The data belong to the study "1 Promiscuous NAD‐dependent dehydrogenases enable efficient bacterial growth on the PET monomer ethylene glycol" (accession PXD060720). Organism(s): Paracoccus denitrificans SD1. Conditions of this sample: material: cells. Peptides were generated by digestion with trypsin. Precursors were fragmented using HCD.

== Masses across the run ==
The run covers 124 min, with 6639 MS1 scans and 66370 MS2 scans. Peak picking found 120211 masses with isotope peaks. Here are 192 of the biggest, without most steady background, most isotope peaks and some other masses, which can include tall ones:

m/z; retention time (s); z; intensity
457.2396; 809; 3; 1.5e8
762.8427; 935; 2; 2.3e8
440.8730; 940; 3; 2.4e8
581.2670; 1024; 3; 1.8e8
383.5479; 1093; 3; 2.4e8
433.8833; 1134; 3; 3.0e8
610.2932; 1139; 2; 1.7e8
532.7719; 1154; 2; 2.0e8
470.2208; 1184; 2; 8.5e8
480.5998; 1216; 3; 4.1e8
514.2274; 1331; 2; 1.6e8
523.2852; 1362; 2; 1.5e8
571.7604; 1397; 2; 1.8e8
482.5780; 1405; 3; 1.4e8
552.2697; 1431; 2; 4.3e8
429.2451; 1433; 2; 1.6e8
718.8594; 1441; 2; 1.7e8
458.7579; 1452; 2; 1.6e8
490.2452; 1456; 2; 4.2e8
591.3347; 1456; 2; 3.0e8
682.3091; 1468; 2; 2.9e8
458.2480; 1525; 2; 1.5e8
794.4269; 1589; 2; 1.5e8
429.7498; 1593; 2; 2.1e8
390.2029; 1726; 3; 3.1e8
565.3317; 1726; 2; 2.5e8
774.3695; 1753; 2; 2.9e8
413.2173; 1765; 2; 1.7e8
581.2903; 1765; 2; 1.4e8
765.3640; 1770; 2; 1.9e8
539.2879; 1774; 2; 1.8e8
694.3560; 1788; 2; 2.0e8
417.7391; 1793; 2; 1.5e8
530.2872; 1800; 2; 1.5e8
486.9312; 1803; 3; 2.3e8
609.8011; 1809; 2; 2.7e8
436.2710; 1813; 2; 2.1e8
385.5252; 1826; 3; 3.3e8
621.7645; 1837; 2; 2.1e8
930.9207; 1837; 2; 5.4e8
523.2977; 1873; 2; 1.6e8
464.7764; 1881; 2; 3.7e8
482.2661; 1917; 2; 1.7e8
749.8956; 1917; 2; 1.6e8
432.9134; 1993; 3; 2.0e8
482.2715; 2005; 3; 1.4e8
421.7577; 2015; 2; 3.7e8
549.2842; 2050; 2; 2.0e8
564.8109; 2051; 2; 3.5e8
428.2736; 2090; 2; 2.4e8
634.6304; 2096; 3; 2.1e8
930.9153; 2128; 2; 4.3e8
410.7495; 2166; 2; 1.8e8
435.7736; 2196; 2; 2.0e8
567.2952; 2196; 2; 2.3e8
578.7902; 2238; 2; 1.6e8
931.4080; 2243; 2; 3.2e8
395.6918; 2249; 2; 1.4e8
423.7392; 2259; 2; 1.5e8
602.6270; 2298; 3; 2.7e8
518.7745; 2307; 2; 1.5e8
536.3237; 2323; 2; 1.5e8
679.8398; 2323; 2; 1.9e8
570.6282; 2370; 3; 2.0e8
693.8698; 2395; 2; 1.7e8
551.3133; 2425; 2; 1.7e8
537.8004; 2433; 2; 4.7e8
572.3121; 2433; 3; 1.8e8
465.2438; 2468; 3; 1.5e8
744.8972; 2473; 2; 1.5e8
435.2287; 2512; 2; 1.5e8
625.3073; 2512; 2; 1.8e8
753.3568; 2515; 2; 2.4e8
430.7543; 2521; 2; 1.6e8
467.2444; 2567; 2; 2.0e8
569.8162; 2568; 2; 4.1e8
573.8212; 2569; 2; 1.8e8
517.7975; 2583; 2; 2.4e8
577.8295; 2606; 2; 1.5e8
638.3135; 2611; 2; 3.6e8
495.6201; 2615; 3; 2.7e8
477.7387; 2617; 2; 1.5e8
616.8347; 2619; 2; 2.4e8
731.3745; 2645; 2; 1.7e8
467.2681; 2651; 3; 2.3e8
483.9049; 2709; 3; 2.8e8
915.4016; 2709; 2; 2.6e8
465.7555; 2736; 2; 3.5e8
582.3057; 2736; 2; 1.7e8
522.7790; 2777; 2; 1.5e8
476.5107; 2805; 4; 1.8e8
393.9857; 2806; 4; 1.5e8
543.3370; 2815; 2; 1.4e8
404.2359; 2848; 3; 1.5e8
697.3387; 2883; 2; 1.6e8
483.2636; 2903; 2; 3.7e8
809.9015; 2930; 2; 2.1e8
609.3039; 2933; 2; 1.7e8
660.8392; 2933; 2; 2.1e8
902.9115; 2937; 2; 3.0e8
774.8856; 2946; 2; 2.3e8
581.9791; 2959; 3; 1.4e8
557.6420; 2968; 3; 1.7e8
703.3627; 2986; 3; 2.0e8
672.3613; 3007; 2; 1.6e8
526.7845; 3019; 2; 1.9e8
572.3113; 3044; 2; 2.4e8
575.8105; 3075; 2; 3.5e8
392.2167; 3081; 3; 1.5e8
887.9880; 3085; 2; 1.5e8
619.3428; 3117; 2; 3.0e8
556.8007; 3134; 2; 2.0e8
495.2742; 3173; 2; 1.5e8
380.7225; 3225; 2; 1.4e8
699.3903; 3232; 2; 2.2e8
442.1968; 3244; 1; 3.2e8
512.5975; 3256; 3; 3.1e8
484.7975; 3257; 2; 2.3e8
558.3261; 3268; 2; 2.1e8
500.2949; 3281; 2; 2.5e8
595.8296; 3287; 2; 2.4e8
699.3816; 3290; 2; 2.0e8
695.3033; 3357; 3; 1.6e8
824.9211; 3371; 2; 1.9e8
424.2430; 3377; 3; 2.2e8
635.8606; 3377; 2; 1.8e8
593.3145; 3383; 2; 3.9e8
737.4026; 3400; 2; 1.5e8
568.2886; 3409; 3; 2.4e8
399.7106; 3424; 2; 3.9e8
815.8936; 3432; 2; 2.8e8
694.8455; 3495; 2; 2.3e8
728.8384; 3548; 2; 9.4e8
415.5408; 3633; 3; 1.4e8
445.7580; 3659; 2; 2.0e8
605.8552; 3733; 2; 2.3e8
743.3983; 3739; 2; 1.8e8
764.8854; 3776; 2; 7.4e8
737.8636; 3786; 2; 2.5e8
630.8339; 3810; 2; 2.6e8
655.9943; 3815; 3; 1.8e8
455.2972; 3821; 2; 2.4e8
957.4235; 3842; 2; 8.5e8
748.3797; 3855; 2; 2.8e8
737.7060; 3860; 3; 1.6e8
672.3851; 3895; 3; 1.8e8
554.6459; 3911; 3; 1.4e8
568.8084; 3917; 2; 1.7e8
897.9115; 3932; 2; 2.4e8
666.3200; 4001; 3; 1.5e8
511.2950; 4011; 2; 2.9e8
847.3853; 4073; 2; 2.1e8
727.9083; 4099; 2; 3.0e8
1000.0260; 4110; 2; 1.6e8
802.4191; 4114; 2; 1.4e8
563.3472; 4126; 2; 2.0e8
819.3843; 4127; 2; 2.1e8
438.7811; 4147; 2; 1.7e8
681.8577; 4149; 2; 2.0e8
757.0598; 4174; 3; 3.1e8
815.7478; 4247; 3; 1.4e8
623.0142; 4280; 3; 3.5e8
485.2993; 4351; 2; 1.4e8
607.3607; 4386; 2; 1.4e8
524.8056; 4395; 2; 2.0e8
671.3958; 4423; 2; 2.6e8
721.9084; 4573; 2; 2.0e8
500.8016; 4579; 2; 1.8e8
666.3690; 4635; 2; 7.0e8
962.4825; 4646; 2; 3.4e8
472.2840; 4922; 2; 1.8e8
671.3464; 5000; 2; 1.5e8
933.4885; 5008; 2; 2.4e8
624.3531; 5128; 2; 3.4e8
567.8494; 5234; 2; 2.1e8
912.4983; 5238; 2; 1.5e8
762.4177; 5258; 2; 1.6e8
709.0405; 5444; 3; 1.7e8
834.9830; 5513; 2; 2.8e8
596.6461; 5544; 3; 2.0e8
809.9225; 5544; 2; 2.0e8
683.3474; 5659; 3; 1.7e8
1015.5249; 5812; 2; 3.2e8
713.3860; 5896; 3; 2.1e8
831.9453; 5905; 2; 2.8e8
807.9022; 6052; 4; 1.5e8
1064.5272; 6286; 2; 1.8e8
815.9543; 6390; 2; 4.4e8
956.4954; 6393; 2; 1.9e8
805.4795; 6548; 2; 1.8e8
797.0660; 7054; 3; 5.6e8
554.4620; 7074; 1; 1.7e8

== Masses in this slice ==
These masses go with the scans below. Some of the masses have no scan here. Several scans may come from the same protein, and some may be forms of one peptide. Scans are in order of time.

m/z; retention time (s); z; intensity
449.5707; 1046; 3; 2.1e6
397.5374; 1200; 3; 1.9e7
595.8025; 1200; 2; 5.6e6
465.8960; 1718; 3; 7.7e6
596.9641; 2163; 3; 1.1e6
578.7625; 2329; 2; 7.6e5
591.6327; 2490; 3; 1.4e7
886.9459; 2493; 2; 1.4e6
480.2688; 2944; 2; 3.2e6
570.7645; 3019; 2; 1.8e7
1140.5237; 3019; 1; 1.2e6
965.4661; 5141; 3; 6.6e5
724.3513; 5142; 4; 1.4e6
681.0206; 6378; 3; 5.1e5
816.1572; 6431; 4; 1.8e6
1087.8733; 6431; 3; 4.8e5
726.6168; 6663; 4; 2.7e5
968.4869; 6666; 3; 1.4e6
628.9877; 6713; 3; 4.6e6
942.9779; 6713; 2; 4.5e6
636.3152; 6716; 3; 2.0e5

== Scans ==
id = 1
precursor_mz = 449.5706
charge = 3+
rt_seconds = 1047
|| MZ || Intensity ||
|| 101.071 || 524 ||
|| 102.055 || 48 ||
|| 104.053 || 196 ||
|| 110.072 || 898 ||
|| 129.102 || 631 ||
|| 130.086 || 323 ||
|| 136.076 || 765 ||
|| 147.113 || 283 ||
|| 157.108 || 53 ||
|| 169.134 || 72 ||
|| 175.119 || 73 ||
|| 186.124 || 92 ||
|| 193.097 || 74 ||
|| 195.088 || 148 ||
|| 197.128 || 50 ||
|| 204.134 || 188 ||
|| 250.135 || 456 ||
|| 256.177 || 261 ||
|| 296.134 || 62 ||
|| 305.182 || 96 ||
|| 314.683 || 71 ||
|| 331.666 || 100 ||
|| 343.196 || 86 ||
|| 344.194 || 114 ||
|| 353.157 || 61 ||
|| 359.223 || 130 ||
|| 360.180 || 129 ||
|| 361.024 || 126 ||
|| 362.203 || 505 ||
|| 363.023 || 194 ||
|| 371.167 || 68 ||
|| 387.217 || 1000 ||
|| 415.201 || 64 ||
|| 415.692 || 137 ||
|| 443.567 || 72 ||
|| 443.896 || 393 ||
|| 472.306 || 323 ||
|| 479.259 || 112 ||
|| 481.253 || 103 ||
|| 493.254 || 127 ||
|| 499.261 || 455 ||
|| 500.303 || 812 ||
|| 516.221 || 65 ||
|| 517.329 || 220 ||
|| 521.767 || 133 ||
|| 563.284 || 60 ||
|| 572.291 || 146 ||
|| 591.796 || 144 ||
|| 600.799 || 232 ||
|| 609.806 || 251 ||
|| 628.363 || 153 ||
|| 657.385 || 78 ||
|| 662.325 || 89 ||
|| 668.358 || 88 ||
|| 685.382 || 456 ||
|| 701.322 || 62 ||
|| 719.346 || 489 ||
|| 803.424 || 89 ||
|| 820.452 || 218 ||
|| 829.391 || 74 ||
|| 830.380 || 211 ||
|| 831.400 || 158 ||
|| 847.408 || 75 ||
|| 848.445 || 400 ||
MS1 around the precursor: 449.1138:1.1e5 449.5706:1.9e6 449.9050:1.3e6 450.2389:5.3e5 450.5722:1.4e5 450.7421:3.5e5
Annotation:
ion	m/z
y(1) +K	147.113
y(2) +G	204.134
y(3) +T	305.182
y(4) +G	362.203
y(5) +H	499.261
y(5)^2	250.135
y(6) +Y	662.325
y(6)^2	331.666
y(7) +G	719.346
y(7)^2	360.180
y(8) +Q	847.408
b(2) +RV	256.177
b(3) +M	387.217
b(4) +I	500.303
b(5) +Q	628.363
b(5)^2	314.683
b(6) +G	685.382
b(6)^2	343.196
b(7) +Y	848.445
b(8)^2 +H	493.254
b(9)^2 +G	521.767
b(10)^2 +T	572.291
b(11)^2 +G	600.799
y(1)-H2O	129.102
y(1)-NH3	130.086
y(2)-H2O	186.124
y(4)-H2O	344.194
y(5)-H2O	481.253
y(8)-H2O	829.391
y(8)-NH3	830.380
y(8)-H2O^2	415.201
y(8)-NH3^2	415.692
b(6)-NH3	668.358
b(10)-H2O^2	563.284
b(11)-H2O^2	591.796
a(3)	359.223
a(4)	472.306
a(6)	657.385
a(7)	820.452
parent-H2O^3	443.567
parent-NH3^3	443.896
HG internal	195.088
HGT internal	296.134
HGTG internal	353.157
imm. Q	101.071
imm. M	104.053
imm. H	110.072
imm. Y	136.076
Best match: RVMIQGYHGTGK (very strong)

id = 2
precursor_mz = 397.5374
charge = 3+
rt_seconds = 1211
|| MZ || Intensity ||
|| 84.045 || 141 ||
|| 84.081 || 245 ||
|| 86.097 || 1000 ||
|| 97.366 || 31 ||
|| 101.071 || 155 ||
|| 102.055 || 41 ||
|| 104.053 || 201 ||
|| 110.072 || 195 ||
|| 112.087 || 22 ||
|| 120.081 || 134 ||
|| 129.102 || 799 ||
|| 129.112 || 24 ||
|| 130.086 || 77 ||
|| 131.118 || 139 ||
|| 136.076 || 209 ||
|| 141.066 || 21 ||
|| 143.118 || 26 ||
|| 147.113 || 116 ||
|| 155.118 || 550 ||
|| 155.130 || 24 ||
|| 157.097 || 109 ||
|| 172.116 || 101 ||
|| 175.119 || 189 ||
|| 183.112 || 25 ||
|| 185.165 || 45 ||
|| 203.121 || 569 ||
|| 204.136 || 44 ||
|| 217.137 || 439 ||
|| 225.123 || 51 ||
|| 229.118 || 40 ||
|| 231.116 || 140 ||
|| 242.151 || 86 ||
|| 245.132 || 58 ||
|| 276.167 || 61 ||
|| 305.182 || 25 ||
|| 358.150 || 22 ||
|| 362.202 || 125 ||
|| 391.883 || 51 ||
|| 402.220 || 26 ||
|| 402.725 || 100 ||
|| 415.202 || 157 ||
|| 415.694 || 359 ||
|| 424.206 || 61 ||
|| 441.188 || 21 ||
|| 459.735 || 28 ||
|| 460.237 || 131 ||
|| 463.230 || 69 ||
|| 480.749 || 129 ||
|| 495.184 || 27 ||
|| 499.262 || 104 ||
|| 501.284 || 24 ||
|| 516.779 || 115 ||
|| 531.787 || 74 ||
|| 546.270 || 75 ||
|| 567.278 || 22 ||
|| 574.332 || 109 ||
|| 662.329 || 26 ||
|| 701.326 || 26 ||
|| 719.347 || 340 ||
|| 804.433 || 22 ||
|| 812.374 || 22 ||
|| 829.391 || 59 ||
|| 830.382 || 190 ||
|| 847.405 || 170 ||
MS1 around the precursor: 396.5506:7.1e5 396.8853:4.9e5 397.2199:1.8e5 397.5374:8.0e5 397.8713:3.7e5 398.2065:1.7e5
Relative to scan 1, the neutral mass is about 156.10 Da lighter. Shared peaks include that scan's y(1), y(2), y(3), y(4), y(5), y(6), y(7) and y(8). Moved by the same mass, divided by the ion's charge: scan 1's b(3) to 231.116 (b(2) here), b(8)^2 to 415.202 (b(7)^2 here).
Annotation:
ion	m/z
y(1) +K	147.113
y(2) +G	204.136
y(3) +T	305.182
y(4) +G	362.202
y(5) +H	499.262
y(6) +Y	662.329
y(7) +G	719.347
y(8) +Q	847.405
y(8)^2	424.206
y(9)^2 +I	480.749
y(10)^2 +M	546.270
b(2) +VM	231.116
b(7)^2	415.202
y(1)-H2O	129.102
y(1)-NH3	130.086
y(8)-NH3	830.382
y(8)-NH3^2	415.694
b(7)-NH3	812.374
a(2)	203.121
MI-CO internal	217.137
IQ internal	242.151
MI internal	245.132
GYH internal	358.150
imm. Q-NH3	84.045
imm. K-NH3	84.081
imm. L/I	86.097
imm. Q	101.071
imm. M	104.053
imm. H	110.072
imm. Y	136.076
Best match: VMIQGYHGTGK (very strong)

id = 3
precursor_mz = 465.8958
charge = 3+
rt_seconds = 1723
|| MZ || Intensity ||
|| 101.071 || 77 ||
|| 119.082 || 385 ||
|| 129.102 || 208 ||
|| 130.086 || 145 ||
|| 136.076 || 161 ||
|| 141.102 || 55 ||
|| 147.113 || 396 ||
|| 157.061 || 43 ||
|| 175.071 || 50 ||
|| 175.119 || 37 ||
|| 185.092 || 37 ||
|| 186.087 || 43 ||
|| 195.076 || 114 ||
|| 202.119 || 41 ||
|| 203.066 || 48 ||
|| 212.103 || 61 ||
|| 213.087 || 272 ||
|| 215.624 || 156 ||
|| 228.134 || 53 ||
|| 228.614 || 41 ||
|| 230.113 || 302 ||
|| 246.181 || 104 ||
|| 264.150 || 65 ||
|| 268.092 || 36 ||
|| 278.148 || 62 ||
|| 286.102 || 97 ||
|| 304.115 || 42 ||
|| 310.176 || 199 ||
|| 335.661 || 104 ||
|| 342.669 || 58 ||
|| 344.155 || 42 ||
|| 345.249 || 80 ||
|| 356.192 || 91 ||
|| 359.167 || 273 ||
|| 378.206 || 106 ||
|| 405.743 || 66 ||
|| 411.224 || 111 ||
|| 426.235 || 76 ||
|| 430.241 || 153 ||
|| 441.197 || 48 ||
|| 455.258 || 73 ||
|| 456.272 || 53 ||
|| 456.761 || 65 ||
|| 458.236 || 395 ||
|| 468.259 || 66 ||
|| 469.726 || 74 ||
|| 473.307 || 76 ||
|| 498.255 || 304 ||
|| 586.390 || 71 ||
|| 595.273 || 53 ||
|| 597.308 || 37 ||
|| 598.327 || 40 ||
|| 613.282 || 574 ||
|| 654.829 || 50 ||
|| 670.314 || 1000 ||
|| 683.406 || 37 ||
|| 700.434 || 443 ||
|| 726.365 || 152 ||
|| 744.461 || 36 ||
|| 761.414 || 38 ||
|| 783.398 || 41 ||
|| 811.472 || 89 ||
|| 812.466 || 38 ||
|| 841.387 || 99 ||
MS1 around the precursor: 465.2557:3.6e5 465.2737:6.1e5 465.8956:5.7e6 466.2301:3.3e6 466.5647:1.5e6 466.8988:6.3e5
Annotation:
ion	m/z
y(1) +K	147.113
y(2) +Y	310.176
y(3) +T	411.224
y(4) +S	498.255
y(5) +D	613.282
y(6) +I	726.365
y(7) +D	841.387
y(8)^2 +P	469.726
y(10)^2 +RV	597.308
y(11)^2 +D	654.829
b(2) +SD	203.066
b(3) +R	359.167
b(4) +V	458.236
b(5)^2 +P	278.148
b(6) +D	670.314
b(6)^2	335.661
b(7) +I	783.398
y(1)-H2O	129.102
y(1)-NH3	130.086
y(5)-H2O	595.273
a(2)	175.071
a(4)	430.241
PD-CO internal	185.092
PD internal	213.087
DST-H2O internal	286.102
DST internal	304.115
PDID internal	441.197
DRVP internal	468.259
imm. Y	136.076
Best match: SDRVPDIDSTYK (very strong)

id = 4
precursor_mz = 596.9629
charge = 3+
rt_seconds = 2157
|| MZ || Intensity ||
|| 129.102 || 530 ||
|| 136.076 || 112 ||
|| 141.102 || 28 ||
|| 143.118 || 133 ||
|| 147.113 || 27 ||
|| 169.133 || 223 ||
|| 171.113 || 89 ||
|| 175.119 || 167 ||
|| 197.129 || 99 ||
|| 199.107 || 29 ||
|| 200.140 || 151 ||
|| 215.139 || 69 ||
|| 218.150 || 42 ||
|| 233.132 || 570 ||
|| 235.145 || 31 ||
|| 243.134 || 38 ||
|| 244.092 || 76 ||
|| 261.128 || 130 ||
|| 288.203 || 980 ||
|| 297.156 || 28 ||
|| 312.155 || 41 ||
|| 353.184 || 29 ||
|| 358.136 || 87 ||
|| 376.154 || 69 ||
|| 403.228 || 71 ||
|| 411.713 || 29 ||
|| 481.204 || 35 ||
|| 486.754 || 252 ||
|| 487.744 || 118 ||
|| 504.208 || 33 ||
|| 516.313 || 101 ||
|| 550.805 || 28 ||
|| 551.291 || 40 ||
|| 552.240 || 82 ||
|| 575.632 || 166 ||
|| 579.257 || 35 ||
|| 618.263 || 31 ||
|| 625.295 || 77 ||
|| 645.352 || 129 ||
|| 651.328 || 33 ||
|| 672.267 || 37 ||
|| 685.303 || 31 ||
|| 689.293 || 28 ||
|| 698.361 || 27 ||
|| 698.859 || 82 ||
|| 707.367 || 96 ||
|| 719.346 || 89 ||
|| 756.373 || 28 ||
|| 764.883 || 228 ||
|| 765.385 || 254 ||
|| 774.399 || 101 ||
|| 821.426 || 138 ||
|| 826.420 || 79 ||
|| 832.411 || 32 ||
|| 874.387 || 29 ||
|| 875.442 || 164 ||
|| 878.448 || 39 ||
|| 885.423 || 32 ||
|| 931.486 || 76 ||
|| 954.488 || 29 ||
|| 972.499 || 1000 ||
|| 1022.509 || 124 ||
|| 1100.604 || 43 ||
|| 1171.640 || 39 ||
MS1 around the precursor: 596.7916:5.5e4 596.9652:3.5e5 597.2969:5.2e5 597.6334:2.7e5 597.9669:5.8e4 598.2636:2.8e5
Annotation:
ion	m/z
y(1) +R	175.119
y(2) +L	288.203
y(3) +D	403.228
y(4) +I	516.313
y(5) +E	645.352
y(6) +E	774.399
y(7) +T	875.442
y(8) +P	972.499
y(8)^2	486.754
y(9) +K	1100.604
y(9)^2	550.805
y(10) +A	1171.640
y(12)^2 +QN	707.367
y(13)^2 +D	764.883
y(14)^2 +L	821.426
b(2) +M(ox)L	261.128
b(3) +D	376.154
b(4) +Q	504.208
b(5) +N	618.263
b(6) +A	689.293
y(8)-H2O	954.488
y(12)-H2O^2	698.361
y(12)-NH3^2	698.859
y(13)-NH3^2	756.373
b(2)-CH4SO	197.129
b(3)-CH4SO	312.155
b(6)-CH4SO	625.295
b(6)-NH3	672.267
a(2)	233.132
parent-CH4SO^3	575.632
PT-CO internal	171.113
PT internal	199.107
AK internal	200.140
EI-CO internal	215.139
EI internal	243.134
DQ internal	244.092
DQN internal	358.136
PTEEID internal	685.303
y(13)^2+i	765.385
Best match: M(ox)LDQNAKPTEEIDLR (very strong)

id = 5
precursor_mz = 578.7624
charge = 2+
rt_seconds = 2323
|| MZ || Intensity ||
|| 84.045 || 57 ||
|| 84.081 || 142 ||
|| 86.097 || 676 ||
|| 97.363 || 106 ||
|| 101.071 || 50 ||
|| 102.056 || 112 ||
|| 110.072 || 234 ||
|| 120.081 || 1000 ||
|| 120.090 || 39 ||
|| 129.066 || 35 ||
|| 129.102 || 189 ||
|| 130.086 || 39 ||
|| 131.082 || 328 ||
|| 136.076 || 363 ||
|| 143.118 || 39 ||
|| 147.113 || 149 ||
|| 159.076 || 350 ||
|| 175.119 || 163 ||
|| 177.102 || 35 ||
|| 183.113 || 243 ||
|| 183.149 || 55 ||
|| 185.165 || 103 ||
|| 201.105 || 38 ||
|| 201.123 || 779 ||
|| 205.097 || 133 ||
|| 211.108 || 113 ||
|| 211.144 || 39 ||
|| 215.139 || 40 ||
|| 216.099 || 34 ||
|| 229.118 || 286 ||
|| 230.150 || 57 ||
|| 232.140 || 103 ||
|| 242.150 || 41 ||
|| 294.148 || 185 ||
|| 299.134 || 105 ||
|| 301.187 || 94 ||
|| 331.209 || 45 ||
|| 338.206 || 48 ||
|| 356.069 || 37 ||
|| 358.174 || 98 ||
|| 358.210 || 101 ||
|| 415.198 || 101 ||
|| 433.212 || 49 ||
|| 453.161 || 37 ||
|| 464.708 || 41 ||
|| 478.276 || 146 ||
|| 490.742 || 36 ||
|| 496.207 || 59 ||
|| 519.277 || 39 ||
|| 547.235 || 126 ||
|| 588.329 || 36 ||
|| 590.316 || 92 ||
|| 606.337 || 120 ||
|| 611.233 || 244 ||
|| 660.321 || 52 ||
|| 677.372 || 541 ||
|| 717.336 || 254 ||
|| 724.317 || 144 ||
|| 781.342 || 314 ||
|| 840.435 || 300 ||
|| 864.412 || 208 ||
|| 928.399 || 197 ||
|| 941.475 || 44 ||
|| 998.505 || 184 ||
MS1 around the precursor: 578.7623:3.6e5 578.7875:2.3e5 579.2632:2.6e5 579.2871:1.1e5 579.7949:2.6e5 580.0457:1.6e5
Annotation:
ion	m/z
y(1) +K	147.113
y(2) +M(ox)	294.148
y(4) +SD	496.207
y(5) +D	611.233
y(6) +L	724.317
y(7) +G	781.342
y(8)^2 +F	464.708
b(2) +EV	229.118
b(4) +FG	433.212
y(1)-H2O	129.102
y(1)-NH3	130.086
y(2)-CH4SO	230.150
y(5)-CH4SO	547.235
y(6)-CH4SO	660.321
y(8)-CH4SO	864.412
b(2)-H2O	211.108
b(3)-H2O	358.174
b(4)-H2O	415.198
a(1)	102.056
a(2)	201.123
FG-CO internal	177.102
FG internal	205.097
imm. E-H2O	84.045
imm. K-NH3	84.081
imm. L/I	86.097
imm. F	120.081
Best match: EVFGLDSDM(ox)K (very strong)

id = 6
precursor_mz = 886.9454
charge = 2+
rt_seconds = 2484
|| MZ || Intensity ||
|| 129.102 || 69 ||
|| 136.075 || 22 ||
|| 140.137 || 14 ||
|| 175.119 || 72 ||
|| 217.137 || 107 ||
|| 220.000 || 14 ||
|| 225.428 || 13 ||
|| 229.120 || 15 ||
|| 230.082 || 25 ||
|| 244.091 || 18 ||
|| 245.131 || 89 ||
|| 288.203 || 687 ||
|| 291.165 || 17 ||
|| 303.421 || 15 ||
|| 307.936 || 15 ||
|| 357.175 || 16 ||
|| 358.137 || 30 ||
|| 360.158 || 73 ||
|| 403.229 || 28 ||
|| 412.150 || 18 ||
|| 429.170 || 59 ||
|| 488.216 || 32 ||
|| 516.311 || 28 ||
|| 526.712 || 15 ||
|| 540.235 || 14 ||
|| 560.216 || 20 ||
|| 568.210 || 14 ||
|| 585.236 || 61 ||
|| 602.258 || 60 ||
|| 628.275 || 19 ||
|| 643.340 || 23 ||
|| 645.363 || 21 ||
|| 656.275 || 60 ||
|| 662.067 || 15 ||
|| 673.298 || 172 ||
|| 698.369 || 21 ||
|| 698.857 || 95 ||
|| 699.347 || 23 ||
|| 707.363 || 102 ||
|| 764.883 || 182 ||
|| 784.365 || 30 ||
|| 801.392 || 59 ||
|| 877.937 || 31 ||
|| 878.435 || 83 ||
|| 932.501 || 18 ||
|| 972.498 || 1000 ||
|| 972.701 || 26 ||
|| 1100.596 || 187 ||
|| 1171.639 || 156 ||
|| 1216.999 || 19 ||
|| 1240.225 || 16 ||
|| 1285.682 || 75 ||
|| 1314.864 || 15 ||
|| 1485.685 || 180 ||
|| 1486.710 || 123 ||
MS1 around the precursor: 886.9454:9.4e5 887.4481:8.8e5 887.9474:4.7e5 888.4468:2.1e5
Compared with scan 4, the neutral mass is about 15.99 Da lighter. Recurring here: that scan's y(3), y(4), y(5), y(8), y(9), y(10), y(12)^2 and y(13)^2. Moved by the same mass: that scan's b(2) to 245.131, b(3) to 360.158, b(4) to 488.216, b(5) to 602.258, b(6) to 673.298.
Annotation:
ion	m/z
y(1) +R	175.119
y(2) +L	288.203
y(3) +D	403.229
y(4) +I	516.311
y(5) +E	645.363
y(8) +PTE	972.498
y(9) +K	1100.596
y(10) +A	1171.639
y(11) +N	1285.682
y(11)^2	643.340
y(12)^2 +Q	707.363
y(13)^2 +D	764.883
b(2) +ML	245.131
b(3) +D	360.158
b(4) +Q	488.216
b(5) +N	602.258
b(6) +A	673.298
b(7) +K	801.392
b(13)	1485.685
y(12)-H2O^2	698.369
y(12)-NH3^2	698.857
b(5)-NH3	585.236
b(6)-NH3	656.275
b(7)-NH3	784.365
a(2)	217.137
parent-H2O^2	877.937
parent-NH3^2	878.435
LD internal	229.120
DQ internal	244.091
LDQ internal	357.175
DQN internal	358.137
DQNA internal	429.170
Best match: MLDQNAKPTEEIDLR (very strong)

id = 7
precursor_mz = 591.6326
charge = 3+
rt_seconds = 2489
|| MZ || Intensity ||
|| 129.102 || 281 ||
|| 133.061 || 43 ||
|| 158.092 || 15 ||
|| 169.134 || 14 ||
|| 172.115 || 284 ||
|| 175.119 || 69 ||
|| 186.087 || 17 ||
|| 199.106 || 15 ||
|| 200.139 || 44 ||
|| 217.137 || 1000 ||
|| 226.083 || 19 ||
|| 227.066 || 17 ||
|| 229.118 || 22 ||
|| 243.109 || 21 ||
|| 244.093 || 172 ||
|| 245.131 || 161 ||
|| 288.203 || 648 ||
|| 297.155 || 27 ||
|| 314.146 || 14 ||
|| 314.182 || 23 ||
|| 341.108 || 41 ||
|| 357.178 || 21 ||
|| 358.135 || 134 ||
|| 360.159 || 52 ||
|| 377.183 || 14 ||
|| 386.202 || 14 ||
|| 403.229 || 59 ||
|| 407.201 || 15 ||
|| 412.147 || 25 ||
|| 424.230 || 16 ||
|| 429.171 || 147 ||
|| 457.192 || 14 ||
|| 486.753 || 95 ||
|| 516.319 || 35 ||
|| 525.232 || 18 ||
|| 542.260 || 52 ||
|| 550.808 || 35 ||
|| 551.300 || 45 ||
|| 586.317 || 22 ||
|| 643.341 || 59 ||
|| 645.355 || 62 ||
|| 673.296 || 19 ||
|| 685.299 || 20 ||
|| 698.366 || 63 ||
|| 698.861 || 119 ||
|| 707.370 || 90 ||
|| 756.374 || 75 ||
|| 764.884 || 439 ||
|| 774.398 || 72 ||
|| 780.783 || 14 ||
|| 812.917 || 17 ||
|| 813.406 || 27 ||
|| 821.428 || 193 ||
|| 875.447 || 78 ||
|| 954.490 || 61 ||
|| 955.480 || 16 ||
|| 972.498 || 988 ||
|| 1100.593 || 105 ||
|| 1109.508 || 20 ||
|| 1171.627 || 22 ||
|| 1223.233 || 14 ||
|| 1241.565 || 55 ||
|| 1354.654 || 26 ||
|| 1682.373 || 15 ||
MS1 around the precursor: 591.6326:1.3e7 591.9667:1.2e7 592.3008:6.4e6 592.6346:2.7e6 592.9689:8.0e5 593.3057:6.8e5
The same neutral mass as scan 6, in a different charge state and at about the same time. Recurring here: scan 6's y(4), y(5), y(8), y(9), y(10), y(11)^2, y(12)^2 and y(13)^2.
Annotation:
ion	m/z
y(1) +R	175.119
y(2) +L	288.203
y(3) +D	403.229
y(4) +I	516.319
y(5) +E	645.355
y(6) +E	774.398
y(7) +T	875.447
y(8) +P	972.498
y(8)^2	486.753
y(9) +K	1100.593
y(10) +A	1171.627
y(10)^2	586.317
y(11)^2 +N	643.341
y(12)^2 +Q	707.370
y(13)^2 +D	764.884
y(14)^2 +L	821.428
b(2) +ML	245.131
b(3) +D	360.159
b(6) +QNA	673.296
y(1)-NH3	158.092
y(3)-NH3	386.202
y(8)-H2O	954.490
y(8)-NH3	955.480
y(12)-H2O^2	698.366
y(12)-NH3^2	698.861
y(14)-NH3^2	812.917
a(2)	217.137
NA internal	186.087
PT internal	199.106
AK internal	200.139
LD internal	229.118
QN internal	243.109
DQ internal	244.093
QNA internal	314.146
NAK internal	314.182
LDQ internal	357.178
DQN internal	358.135
DQNA internal	429.171
PTEE internal	457.192
PTEEID internal	685.299
Best match: MLDQNAKPTEEIDLR (very strong)

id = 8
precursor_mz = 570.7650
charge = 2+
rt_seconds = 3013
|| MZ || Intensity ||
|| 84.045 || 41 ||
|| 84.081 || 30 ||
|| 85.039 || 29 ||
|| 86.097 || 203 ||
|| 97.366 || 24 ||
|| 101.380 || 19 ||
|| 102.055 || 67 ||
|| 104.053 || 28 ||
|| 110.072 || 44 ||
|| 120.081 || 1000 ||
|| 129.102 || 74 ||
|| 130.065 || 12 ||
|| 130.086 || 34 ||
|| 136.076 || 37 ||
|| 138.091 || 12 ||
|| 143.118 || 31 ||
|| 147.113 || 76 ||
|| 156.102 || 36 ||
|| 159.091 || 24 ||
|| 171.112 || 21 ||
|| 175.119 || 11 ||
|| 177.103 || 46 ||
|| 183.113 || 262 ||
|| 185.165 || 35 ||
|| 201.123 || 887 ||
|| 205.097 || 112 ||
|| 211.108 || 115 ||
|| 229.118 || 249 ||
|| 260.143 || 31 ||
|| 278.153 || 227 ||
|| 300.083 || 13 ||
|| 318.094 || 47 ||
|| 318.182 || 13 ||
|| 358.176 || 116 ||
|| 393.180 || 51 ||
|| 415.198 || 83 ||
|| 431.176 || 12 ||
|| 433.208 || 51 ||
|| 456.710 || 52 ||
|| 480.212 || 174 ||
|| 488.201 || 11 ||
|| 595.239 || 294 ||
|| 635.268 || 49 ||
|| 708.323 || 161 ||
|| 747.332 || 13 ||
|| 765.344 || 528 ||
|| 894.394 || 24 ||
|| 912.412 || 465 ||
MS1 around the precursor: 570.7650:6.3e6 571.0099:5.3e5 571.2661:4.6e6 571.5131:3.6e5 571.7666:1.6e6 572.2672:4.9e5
Against scan 5, the neutral mass is about 15.99 Da lighter. Recurring here: scan 5's b(2), b(4) and y(1). Shifted by that mass: scan 5's y(2) to 278.153, y(4) to 480.212, y(5) to 595.239, y(6) to 708.323, y(7) to 765.344.
Annotation:
ion	m/z
y(1) +K	147.113
y(2) +M	278.153
y(3) +D	393.180
y(4) +S	480.212
y(5) +D	595.239
y(6) +L	708.323
y(7) +G	765.344
y(8) +F	912.412
y(8)^2	456.710
b(2) +EV	229.118
b(4) +FG	433.208
y(1)-H2O	129.102
y(1)-NH3	130.086
y(2)-H2O	260.143
y(7)-H2O	747.332
y(8)-H2O	894.394
b(2)-H2O	211.108
b(3)-H2O	358.176
b(4)-H2O	415.198
a(1)	102.055
a(2)	201.123
GL-CO internal	143.118
GL internal	171.112
FG-CO internal	177.103
FG internal	205.097
DSD-H2O internal	300.083
DSD internal	318.094
FGL internal	318.182
LDSD internal	431.176
imm. E-H2O	84.045
imm. K-NH3	84.081
imm. L/I	86.097
imm. M	104.053
imm. F	120.081
Best match: EVFGLDSDMK (very strong)

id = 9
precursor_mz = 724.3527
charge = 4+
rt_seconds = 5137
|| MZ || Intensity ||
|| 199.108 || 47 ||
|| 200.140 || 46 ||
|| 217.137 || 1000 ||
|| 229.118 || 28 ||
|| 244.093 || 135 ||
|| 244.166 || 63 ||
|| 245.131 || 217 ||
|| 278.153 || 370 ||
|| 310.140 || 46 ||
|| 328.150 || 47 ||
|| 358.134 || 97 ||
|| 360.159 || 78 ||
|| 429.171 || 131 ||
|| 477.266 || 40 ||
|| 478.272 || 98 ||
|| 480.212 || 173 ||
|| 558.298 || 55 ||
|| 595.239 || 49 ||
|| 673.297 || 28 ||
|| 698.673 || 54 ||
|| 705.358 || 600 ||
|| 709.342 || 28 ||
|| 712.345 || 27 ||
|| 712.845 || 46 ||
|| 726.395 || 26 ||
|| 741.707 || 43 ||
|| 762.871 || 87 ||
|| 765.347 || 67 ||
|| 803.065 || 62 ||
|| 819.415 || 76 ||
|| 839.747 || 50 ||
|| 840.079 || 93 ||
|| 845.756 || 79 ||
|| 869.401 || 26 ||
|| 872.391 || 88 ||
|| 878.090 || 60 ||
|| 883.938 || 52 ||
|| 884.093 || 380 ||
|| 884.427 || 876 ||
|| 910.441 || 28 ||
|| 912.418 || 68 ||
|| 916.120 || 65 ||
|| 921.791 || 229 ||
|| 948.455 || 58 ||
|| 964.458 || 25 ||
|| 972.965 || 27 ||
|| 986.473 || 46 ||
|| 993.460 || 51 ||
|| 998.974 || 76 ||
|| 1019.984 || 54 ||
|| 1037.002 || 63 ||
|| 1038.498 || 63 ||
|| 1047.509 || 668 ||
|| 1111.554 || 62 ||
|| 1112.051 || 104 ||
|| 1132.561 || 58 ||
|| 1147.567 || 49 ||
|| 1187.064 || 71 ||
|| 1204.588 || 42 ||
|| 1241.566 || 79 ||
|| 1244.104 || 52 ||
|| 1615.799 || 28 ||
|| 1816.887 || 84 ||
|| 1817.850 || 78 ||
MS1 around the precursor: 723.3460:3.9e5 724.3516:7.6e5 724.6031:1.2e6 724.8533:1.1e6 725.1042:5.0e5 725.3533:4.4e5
Compared with scan 6, this peptide measures about 1121.51 Da heavier. Shared peaks include scan 6's b(2), b(3) and b(6).
Annotation:
ion	m/z
y(2) +MK	278.153
y(4) +SD	480.212
y(5) +D	595.239
y(7) +GL	765.347
y(8) +F	912.418
y(12)^2	705.358
y(13)^2 +D	762.871
y(14)^2 +I	819.415
y(15)^2 +E	883.938
y(16)^2 +E	948.455
y(17)^2 +T	998.974
y(18)^2 +P	1047.509
y(18)^3	698.673
y(19)^2 +K	1111.554
y(21)^3 +NA	803.065
y(22)^3 +Q	845.756
y(23)^3 +D	884.093
y(24)^3 +L	921.791
b(2) +ML	245.131
b(3) +D	360.159
b(6) +QNA	673.297
y(18)-H2O^2	1038.498
a(2)	217.137
PT internal	199.108
AK internal	200.140
LD internal	229.118
DQ internal	244.093
PTE-H2O internal	310.140
PTE internal	328.150
DQN internal	358.134
DQNA internal	429.171
y(23)^3+i	884.427
y(19)^2+i	1112.051
Best match: MLDQNAKPTEEIDLREVFGLDSDMK (very strong)

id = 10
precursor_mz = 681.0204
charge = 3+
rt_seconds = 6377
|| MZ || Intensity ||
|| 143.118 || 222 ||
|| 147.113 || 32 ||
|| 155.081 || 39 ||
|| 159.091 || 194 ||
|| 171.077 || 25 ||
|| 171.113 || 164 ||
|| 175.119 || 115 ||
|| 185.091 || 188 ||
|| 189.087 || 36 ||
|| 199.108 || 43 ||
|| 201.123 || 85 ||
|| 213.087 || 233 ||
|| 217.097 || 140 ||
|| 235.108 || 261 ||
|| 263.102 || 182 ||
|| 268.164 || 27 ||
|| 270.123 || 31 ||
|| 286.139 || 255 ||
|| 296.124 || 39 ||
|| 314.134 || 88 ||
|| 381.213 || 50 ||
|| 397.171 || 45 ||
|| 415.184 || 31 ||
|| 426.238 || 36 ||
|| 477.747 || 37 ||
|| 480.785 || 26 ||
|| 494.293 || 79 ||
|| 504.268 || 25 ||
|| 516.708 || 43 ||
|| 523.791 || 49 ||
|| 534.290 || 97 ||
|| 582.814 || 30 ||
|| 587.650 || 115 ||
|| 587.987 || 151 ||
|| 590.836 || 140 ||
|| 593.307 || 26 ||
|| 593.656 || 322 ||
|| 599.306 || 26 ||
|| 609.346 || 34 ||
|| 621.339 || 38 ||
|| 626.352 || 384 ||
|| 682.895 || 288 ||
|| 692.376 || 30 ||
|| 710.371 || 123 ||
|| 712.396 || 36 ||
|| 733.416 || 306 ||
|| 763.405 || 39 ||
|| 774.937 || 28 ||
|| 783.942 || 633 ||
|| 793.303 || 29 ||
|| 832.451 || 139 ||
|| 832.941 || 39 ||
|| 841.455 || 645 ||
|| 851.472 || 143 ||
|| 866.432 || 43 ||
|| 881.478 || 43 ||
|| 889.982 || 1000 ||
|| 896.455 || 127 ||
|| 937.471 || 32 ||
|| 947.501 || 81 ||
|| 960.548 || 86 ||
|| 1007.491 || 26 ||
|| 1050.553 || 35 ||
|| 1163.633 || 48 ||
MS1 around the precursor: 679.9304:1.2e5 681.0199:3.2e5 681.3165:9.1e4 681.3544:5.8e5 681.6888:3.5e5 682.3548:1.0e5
Annotation:
ion	m/z
y(1) +R	175.119
y(8)^2	477.747
y(9)^2 +L	534.290
y(10)^2 +I	590.836
y(11)^2 +A	626.352
y(12)^2 +L	682.895
y(13)^2 +T	733.416
y(14)^2 +T	783.942
y(15)^2 +D	841.455
y(16)^2 +P	889.982
y(16)^3	593.656
y(17)^2 +D	947.501
b(2) +FD	263.102
y(7)-NH3	866.432
y(8)-NH3	937.471
y(9)-NH3	1050.553
y(10)-NH3	1163.633
y(14)-H2O^2	774.937
y(15)-H2O^2	832.451
y(15)-NH3^2	832.941
y(16)-NH3^2	881.478
a(2)	235.108
DP-CO internal	185.091
DP internal	213.087
PDT-H2O internal	296.124
PDT internal	314.134
PDTT internal	415.184
PDTTLA internal	599.306
Best match: FDPDTTLAILAGFAYNRR (very strong)

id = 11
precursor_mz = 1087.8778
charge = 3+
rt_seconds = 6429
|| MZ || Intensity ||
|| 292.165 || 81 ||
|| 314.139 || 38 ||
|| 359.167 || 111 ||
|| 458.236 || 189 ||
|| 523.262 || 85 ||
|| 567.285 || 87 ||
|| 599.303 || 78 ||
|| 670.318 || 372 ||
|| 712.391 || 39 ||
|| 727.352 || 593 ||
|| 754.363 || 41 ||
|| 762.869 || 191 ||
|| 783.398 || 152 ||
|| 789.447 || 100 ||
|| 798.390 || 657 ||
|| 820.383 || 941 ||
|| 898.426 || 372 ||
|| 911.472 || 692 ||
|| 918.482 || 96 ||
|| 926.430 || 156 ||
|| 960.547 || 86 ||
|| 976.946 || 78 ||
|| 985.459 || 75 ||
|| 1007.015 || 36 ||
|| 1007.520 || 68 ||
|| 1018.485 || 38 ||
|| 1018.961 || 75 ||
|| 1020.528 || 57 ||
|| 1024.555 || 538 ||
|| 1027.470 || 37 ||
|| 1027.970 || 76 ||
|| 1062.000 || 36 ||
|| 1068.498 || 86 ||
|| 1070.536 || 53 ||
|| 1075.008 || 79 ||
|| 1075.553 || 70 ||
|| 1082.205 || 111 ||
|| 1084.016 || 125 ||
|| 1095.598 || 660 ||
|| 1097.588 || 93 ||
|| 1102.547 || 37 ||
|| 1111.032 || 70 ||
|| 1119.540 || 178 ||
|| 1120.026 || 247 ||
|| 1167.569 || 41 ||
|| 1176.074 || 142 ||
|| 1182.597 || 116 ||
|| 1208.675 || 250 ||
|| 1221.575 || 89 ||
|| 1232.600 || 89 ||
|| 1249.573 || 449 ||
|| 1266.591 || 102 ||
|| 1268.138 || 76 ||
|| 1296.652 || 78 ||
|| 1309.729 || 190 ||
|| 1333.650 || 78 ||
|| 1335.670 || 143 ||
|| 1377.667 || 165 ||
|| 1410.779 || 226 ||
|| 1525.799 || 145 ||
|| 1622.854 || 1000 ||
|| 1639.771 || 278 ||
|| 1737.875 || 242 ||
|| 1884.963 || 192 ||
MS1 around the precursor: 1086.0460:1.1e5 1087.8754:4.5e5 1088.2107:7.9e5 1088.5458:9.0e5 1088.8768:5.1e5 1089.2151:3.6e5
Against scan 3, the neutral mass is about 1865.95 Da heavier. The peaks in common include that scan's b(3), b(4), b(6) and b(7).
Annotation:
ion	m/z
y(4)	523.262
y(6) +GF	727.352
y(7) +A	798.390
y(8) +L	911.472
y(9) +I	1024.555
y(10) +A	1095.598
y(11) +L	1208.675
y(12) +T	1309.729
y(13) +T	1410.779
y(14) +D	1525.799
y(15) +P	1622.854
y(16) +D	1737.875
y(17) +F	1884.963
y(18)^2 +K	1007.015
y(21)^2 +STY	1182.597
y(27)^3	1020.528
b(3) +SDR	359.167
b(4) +V	458.236
b(6) +PD	670.318
b(7) +I	783.398
b(8) +D	898.426
b(9) +S	985.459
b(11) +TY	1249.573
b(12) +K	1377.667
b(13)^2 +F	762.869
b(14) +D	1639.771
b(14)^2	820.383
b(16)^2 +PD	926.430
b(17)^2 +T	976.946
b(18)^2 +T	1027.470
b(19)^2 +L	1084.016
b(20)^2 +A	1119.540
b(21)^2 +I	1176.074
b(22)^2 +L	1232.600
b(23)^2 +A	1268.138
b(24)^2 +G	1296.652
y(9)-NH3	1007.520
b(10)-H2O	1068.498
b(13)-NH3^2	754.363
b(18)-NH3^2	1018.961
b(19)-H2O^2	1075.008
b(20)-NH3^2	1111.032
b(21)-NH3^2	1167.569
a(11)	1221.575
parent-NH3^3	1082.205
YK internal	292.165
PDTTLA internal	599.303
b(18)^2+i	1027.970
Best match: SDRVPDIDSTYKFDPDTTLAILAGFAYNR (very strong)

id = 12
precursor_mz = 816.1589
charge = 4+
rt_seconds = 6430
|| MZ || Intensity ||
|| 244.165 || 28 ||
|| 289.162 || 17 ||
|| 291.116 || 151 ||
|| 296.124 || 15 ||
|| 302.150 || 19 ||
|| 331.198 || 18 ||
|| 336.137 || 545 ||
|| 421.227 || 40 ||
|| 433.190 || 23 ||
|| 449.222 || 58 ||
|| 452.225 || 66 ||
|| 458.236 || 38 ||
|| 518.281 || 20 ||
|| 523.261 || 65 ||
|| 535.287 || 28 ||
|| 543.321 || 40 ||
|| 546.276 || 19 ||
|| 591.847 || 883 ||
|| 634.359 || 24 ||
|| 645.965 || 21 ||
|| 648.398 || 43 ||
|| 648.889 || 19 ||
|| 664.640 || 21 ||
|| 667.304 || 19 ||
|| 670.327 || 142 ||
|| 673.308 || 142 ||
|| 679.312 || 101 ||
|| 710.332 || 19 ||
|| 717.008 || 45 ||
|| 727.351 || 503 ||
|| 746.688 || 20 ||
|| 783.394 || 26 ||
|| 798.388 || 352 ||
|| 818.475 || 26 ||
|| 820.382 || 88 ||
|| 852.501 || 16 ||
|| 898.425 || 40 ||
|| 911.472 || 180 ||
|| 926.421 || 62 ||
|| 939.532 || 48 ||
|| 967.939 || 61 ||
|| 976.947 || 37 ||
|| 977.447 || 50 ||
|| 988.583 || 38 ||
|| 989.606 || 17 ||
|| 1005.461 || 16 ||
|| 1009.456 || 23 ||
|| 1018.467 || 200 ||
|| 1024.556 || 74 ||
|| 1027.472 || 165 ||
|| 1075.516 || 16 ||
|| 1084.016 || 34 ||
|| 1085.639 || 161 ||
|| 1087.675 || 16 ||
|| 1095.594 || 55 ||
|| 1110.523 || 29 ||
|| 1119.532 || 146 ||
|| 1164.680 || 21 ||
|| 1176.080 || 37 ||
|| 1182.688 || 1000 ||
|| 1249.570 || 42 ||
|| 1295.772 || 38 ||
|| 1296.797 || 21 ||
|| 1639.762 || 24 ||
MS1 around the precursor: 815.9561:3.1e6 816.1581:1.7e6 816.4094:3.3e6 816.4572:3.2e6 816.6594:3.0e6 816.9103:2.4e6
Same neutral mass as scan 11, in a different charge state and at about the same time. Shared peaks include that scan's b(20)^2, b(21)^2, y(4), y(6), y(7), y(8), y(9) and y(10).
Annotation:
ion	m/z
y(2) +NR	289.162
y(3) +Y	452.225
y(4) +A	523.261
y(6) +GF	727.351
y(7) +A	798.388
y(8) +L	911.472
y(9) +I	1024.556
y(10) +A	1095.594
b(4)	458.236
b(7) +PDI	783.394
b(8) +D	898.425
b(11) +STY	1249.570
b(14) +KFD	1639.762
b(14)^2	820.382
b(16)^2 +PD	926.421
b(17)^2 +T	976.947
b(18)^2 +T	1027.472
b(19)^2 +L	1084.016
b(20)^2 +A	1119.532
b(20)^3	746.688
b(21)^2 +I	1176.080
y(6)-NH3	710.332
b(17)-H2O^2	967.939
b(18)-H2O^2	1018.467
b(20)-H2O^2	1110.523
b(17)^2+i	977.447
Best match: SDRVPDIDSTYKFDPDTTLAILAGFAYNR (very strong)
Likely also present: GFMLPPGLAIVGFSPK/2 at m/z 815.95, with y(2) 244.165, y(3) 331.198, b(3) 336.137, b(4) 449.222, y(5) 535.287, b(5) 546.276, y(6) 634.359, y(8) 818.475, y(10) 988.583, y(11) 1085.639, y(12) 1182.688, y(13) 1295.772

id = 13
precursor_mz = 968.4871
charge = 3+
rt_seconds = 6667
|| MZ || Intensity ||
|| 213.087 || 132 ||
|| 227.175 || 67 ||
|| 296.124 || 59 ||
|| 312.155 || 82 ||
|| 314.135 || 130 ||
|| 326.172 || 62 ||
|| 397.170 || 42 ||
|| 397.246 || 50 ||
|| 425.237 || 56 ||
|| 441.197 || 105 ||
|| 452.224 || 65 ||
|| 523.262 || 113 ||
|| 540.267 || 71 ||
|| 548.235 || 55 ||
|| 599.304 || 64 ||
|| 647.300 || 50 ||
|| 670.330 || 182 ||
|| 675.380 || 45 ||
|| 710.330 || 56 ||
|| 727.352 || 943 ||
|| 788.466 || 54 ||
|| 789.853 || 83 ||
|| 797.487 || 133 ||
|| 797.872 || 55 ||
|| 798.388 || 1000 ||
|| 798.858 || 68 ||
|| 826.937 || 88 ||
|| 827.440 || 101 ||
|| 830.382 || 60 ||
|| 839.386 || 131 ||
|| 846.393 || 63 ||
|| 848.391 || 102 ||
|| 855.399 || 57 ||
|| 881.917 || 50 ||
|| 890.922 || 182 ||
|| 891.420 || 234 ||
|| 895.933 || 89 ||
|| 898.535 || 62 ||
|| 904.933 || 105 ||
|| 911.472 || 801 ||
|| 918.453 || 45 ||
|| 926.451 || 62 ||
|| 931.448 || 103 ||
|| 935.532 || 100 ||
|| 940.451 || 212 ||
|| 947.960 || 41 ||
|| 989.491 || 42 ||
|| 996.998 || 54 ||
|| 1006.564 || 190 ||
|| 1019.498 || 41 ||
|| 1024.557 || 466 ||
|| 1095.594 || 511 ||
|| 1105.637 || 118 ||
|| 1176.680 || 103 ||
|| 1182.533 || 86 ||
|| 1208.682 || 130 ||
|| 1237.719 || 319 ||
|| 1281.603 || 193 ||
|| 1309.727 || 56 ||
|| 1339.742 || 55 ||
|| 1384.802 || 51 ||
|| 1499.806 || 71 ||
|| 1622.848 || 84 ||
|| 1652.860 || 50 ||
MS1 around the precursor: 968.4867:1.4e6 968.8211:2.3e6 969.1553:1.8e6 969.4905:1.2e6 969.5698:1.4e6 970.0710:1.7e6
Against scan 12, this peptide measures about 358.17 Da lighter. Recurring here: scan 12's y(3), y(4), y(6), y(7), y(8), y(9) and y(10). Moved by the same mass, divided by the ion's charge: scan 12's b(7) to 425.237 (b(4) here), b(8) to 540.267 (b(5) here), b(14) to 1281.603 (b(11) here), b(17)^2 to 797.872 (b(14)^2 here), b(18)^2 to 848.391 (b(15)^2 here).
Annotation:
ion	m/z
y(3) +YNR	452.224
y(4) +A	523.262
y(5) +F	670.330
y(6) +G	727.352
y(7) +A	798.388
y(8) +L	911.472
y(9) +I	1024.557
y(10) +A	1095.594
y(11) +L	1208.682
y(12) +T	1309.727
y(15) +PDT	1622.848
b(3) +VPD	312.155
b(4) +I	425.237
b(5) +D	540.267
b(9)	1019.498
b(11) +FD	1281.603
b(14)^2 +PDT	797.872
b(15)^2 +T	848.391
b(16)^2 +L	904.933
b(17)^2 +A	940.451
b(18)^2 +I	996.998
b(7)-H2O	710.330
b(15)-H2O^2	839.386
b(16)-H2O^2	895.933
b(17)-H2O^2	931.448
a(4)	397.246
PD internal	213.087
IL internal	227.175
PDT-H2O internal	296.124
PDT internal	314.135
PDI internal	326.172
PDID internal	441.197
PDTTLA internal	599.304
Best match: VPDIDSTYKFDPDTTLAILAGFAYNR (very strong)

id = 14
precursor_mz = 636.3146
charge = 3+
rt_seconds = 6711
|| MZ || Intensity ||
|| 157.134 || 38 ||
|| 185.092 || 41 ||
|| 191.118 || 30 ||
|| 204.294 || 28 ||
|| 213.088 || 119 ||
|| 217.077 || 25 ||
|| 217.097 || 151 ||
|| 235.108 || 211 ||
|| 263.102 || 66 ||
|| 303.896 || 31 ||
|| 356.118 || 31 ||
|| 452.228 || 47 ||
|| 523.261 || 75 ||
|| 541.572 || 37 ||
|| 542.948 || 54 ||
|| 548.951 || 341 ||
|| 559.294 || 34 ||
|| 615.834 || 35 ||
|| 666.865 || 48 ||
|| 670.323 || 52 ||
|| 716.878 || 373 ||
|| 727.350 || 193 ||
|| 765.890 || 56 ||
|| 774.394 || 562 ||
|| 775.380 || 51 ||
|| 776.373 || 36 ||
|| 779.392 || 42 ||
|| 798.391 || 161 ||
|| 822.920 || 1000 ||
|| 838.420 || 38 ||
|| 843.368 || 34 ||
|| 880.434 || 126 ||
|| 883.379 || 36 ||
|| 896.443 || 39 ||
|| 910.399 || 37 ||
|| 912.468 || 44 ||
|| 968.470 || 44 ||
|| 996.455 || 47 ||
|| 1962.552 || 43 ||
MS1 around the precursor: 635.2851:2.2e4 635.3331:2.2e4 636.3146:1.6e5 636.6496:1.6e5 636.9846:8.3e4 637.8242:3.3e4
Annotation: none
Best match: unidentified

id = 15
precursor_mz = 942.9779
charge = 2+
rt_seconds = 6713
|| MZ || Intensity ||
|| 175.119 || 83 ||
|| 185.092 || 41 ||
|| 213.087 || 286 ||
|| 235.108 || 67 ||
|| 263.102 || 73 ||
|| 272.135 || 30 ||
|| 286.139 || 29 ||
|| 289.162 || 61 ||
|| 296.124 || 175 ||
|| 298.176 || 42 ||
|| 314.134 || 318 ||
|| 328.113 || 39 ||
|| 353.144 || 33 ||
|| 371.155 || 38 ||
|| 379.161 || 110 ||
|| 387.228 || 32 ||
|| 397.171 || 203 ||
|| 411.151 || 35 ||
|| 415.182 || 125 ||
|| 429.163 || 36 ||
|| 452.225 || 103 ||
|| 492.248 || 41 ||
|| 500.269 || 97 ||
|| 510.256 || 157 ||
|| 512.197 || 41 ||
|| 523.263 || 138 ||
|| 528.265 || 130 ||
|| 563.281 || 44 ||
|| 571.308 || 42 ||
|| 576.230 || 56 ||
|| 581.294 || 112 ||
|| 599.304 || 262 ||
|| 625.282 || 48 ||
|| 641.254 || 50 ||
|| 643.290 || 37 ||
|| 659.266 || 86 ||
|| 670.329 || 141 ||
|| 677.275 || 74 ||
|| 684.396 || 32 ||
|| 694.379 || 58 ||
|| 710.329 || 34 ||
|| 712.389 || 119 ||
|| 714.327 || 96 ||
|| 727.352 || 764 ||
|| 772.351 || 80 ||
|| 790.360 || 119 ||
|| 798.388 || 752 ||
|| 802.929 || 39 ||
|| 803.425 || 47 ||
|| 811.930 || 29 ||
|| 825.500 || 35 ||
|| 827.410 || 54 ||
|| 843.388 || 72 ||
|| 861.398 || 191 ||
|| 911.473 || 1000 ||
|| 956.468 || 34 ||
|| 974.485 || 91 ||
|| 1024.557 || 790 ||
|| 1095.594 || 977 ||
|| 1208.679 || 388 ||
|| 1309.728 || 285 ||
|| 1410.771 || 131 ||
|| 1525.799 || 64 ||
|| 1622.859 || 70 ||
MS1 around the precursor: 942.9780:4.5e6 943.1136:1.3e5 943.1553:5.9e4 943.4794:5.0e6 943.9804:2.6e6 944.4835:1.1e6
Against scan 10, the neutral mass is about 156.10 Da lighter. The peaks in common include scan 10's b(2) and y(1). Shifted by that mass, divided by the ion's charge: that scan's y(16)^2 to 811.930 (y(15)^2 here).
Annotation:
ion	m/z
y(1) +R	175.119
y(2) +N	289.162
y(3) +Y	452.225
y(4) +A	523.263
y(5) +F	670.329
y(6) +G	727.352
y(7) +A	798.388
y(8) +L	911.473
y(9) +I	1024.557
y(10) +A	1095.594
y(11) +L	1208.679
y(12) +T	1309.728
y(13) +T	1410.771
y(14) +D	1525.799
y(15) +P	1622.859
y(15)^2	811.930
b(2) +FD	263.102
b(5) +PDT	576.230
b(6) +T	677.275
b(7) +L	790.360
b(8) +A	861.398
b(9) +I	974.485
y(2)-NH3	272.135
y(6)-NH3	710.329
y(15)-H2O^2	802.929
b(6)-H2O	659.266
b(7)-H2O	772.351
b(8)-H2O	843.388
b(9)-H2O	956.468
a(2)	235.108
DP-CO internal	185.092
DP internal	213.087
PDT-H2O internal	296.124
PDT internal	314.134
DPD internal	328.113
PDTT internal	415.182
DPDT internal	429.163
PDTTL internal	528.265
PDTTLA internal	599.304
y(15)-H2O^2+i	803.425
Best match: FDPDTTLAILAGFAYNR (very strong)

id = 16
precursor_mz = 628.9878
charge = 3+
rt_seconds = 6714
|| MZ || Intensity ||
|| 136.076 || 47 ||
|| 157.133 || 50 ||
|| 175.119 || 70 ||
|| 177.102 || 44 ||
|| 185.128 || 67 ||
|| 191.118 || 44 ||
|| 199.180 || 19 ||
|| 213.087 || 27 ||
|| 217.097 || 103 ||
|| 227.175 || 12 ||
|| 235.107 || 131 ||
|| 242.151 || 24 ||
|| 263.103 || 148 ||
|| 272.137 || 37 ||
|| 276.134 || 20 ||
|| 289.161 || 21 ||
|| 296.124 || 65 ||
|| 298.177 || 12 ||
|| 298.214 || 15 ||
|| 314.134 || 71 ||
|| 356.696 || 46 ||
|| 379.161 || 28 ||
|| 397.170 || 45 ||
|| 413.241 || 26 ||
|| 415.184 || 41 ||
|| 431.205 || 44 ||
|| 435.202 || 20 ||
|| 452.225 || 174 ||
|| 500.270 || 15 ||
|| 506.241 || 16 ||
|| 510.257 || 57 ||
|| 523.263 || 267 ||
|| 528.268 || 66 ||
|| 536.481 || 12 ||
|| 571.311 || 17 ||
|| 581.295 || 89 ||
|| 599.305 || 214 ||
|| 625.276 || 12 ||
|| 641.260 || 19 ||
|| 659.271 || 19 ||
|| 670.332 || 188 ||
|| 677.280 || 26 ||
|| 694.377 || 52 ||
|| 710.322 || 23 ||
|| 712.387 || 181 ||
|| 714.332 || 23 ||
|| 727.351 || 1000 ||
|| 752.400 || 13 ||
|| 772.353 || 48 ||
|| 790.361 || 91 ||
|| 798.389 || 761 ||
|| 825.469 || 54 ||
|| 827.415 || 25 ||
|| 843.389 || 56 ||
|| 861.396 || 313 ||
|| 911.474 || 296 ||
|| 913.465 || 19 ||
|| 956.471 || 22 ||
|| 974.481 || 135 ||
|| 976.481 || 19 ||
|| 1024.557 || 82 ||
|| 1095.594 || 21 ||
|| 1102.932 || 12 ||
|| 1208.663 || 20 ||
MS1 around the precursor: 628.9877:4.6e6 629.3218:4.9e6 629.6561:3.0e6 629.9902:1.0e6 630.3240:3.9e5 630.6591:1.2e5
Same neutral mass as scan 15, in a different charge state and at about the same time. Recurring here: that scan's y(3), y(4), y(5), y(6), y(7), y(8), y(9) and y(10).
Annotation:
ion	m/z
y(1) +R	175.119
y(2) +N	289.161
y(3) +Y	452.225
y(4) +A	523.263
y(5) +F	670.332
y(6) +G	727.351
y(7) +A	798.389
y(8) +L	911.474
y(9) +I	1024.557
y(10) +A	1095.594
b(2) +FD	263.103
b(6)	677.280
b(7) +L	790.361
b(8) +A	861.396
b(9) +I	974.481
y(2)-NH3	272.137
y(3)-NH3	435.202
y(4)-NH3	506.241
y(6)-NH3	710.322
b(6)-H2O	659.271
b(7)-H2O	772.353
b(8)-H2O	843.389
b(9)-H2O	956.471
a(2)	235.107
LA-CO internal	157.133
LA internal	185.128
IL-CO internal	199.180
DP internal	213.087
IL internal	227.175
LAG internal	242.151
AGF internal	276.134
PDT-H2O internal	296.124
LAI internal	298.214
PDT internal	314.134
PDTT internal	415.184
PDTTL internal	528.268
PDTTLA internal	599.305
imm. Y	136.076
Best match: FDPDTTLAILAGFAYNR (very strong)

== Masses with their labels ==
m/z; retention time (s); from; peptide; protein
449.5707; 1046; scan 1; RVMIQGYHGTGK; Cobaltochelatase subunit CobS (A1B437)
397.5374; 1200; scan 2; VMIQGYHGTGK; Cobaltochelatase subunit CobS (A1B437)
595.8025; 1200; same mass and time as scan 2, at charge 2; VMIQGYHGTGK; Cobaltochelatase subunit CobS (A1B437)
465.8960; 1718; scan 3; SDRVPDIDSTYK; Cobaltochelatase subunit CobS (A1B437)
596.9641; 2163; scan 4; M(ox)LDQNAKPTEEIDLR; Cobaltochelatase subunit CobS (A1B437)
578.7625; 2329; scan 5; EVFGLDSDM(ox)K; Cobaltochelatase subunit CobS (A1B437)
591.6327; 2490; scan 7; MLDQNAKPTEEIDLR; Cobaltochelatase subunit CobS (A1B437)
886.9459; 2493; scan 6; MLDQNAKPTEEIDLR; Cobaltochelatase subunit CobS (A1B437)
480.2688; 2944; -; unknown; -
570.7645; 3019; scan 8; EVFGLDSDMK; Cobaltochelatase subunit CobS (A1B437)
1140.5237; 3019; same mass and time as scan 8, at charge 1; EVFGLDSDMK; Cobaltochelatase subunit CobS (A1B437)
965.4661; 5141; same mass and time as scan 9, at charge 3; MLDQNAKPTEEIDLREVFGLDSDMK; Cobaltochelatase subunit CobS (A1B437)
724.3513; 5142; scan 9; MLDQNAKPTEEIDLREVFGLDSDMK; Cobaltochelatase subunit CobS (A1B437)
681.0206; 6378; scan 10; FDPDTTLAILAGFAYNRR; Cobaltochelatase subunit CobS (A1B437)
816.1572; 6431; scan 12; SDRVPDIDSTYKFDPDTTLAILAGFAYNR; Cobaltochelatase subunit CobS (A1B437)
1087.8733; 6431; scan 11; SDRVPDIDSTYKFDPDTTLAILAGFAYNR; Cobaltochelatase subunit CobS (A1B437)
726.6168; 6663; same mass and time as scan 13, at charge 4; VPDIDSTYKFDPDTTLAILAGFAYNR; Cobaltochelatase subunit CobS (A1B437)
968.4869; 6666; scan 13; VPDIDSTYKFDPDTTLAILAGFAYNR; Cobaltochelatase subunit CobS (A1B437)
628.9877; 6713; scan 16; FDPDTTLAILAGFAYNR; Cobaltochelatase subunit CobS (A1B437)
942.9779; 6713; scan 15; FDPDTTLAILAGFAYNR; Cobaltochelatase subunit CobS (A1B437)
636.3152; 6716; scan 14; unknown; -

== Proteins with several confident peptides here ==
- Scans 1, 2, 3, 4, 5, 6, 7, 8, 9, 10, 11, 12, 13, 15 and 16: 10 peptides of Cobaltochelatase subunit CobS (Pden_2189, A1B437). These scans cover residues 1-25 and 33-73 of its 324 residues.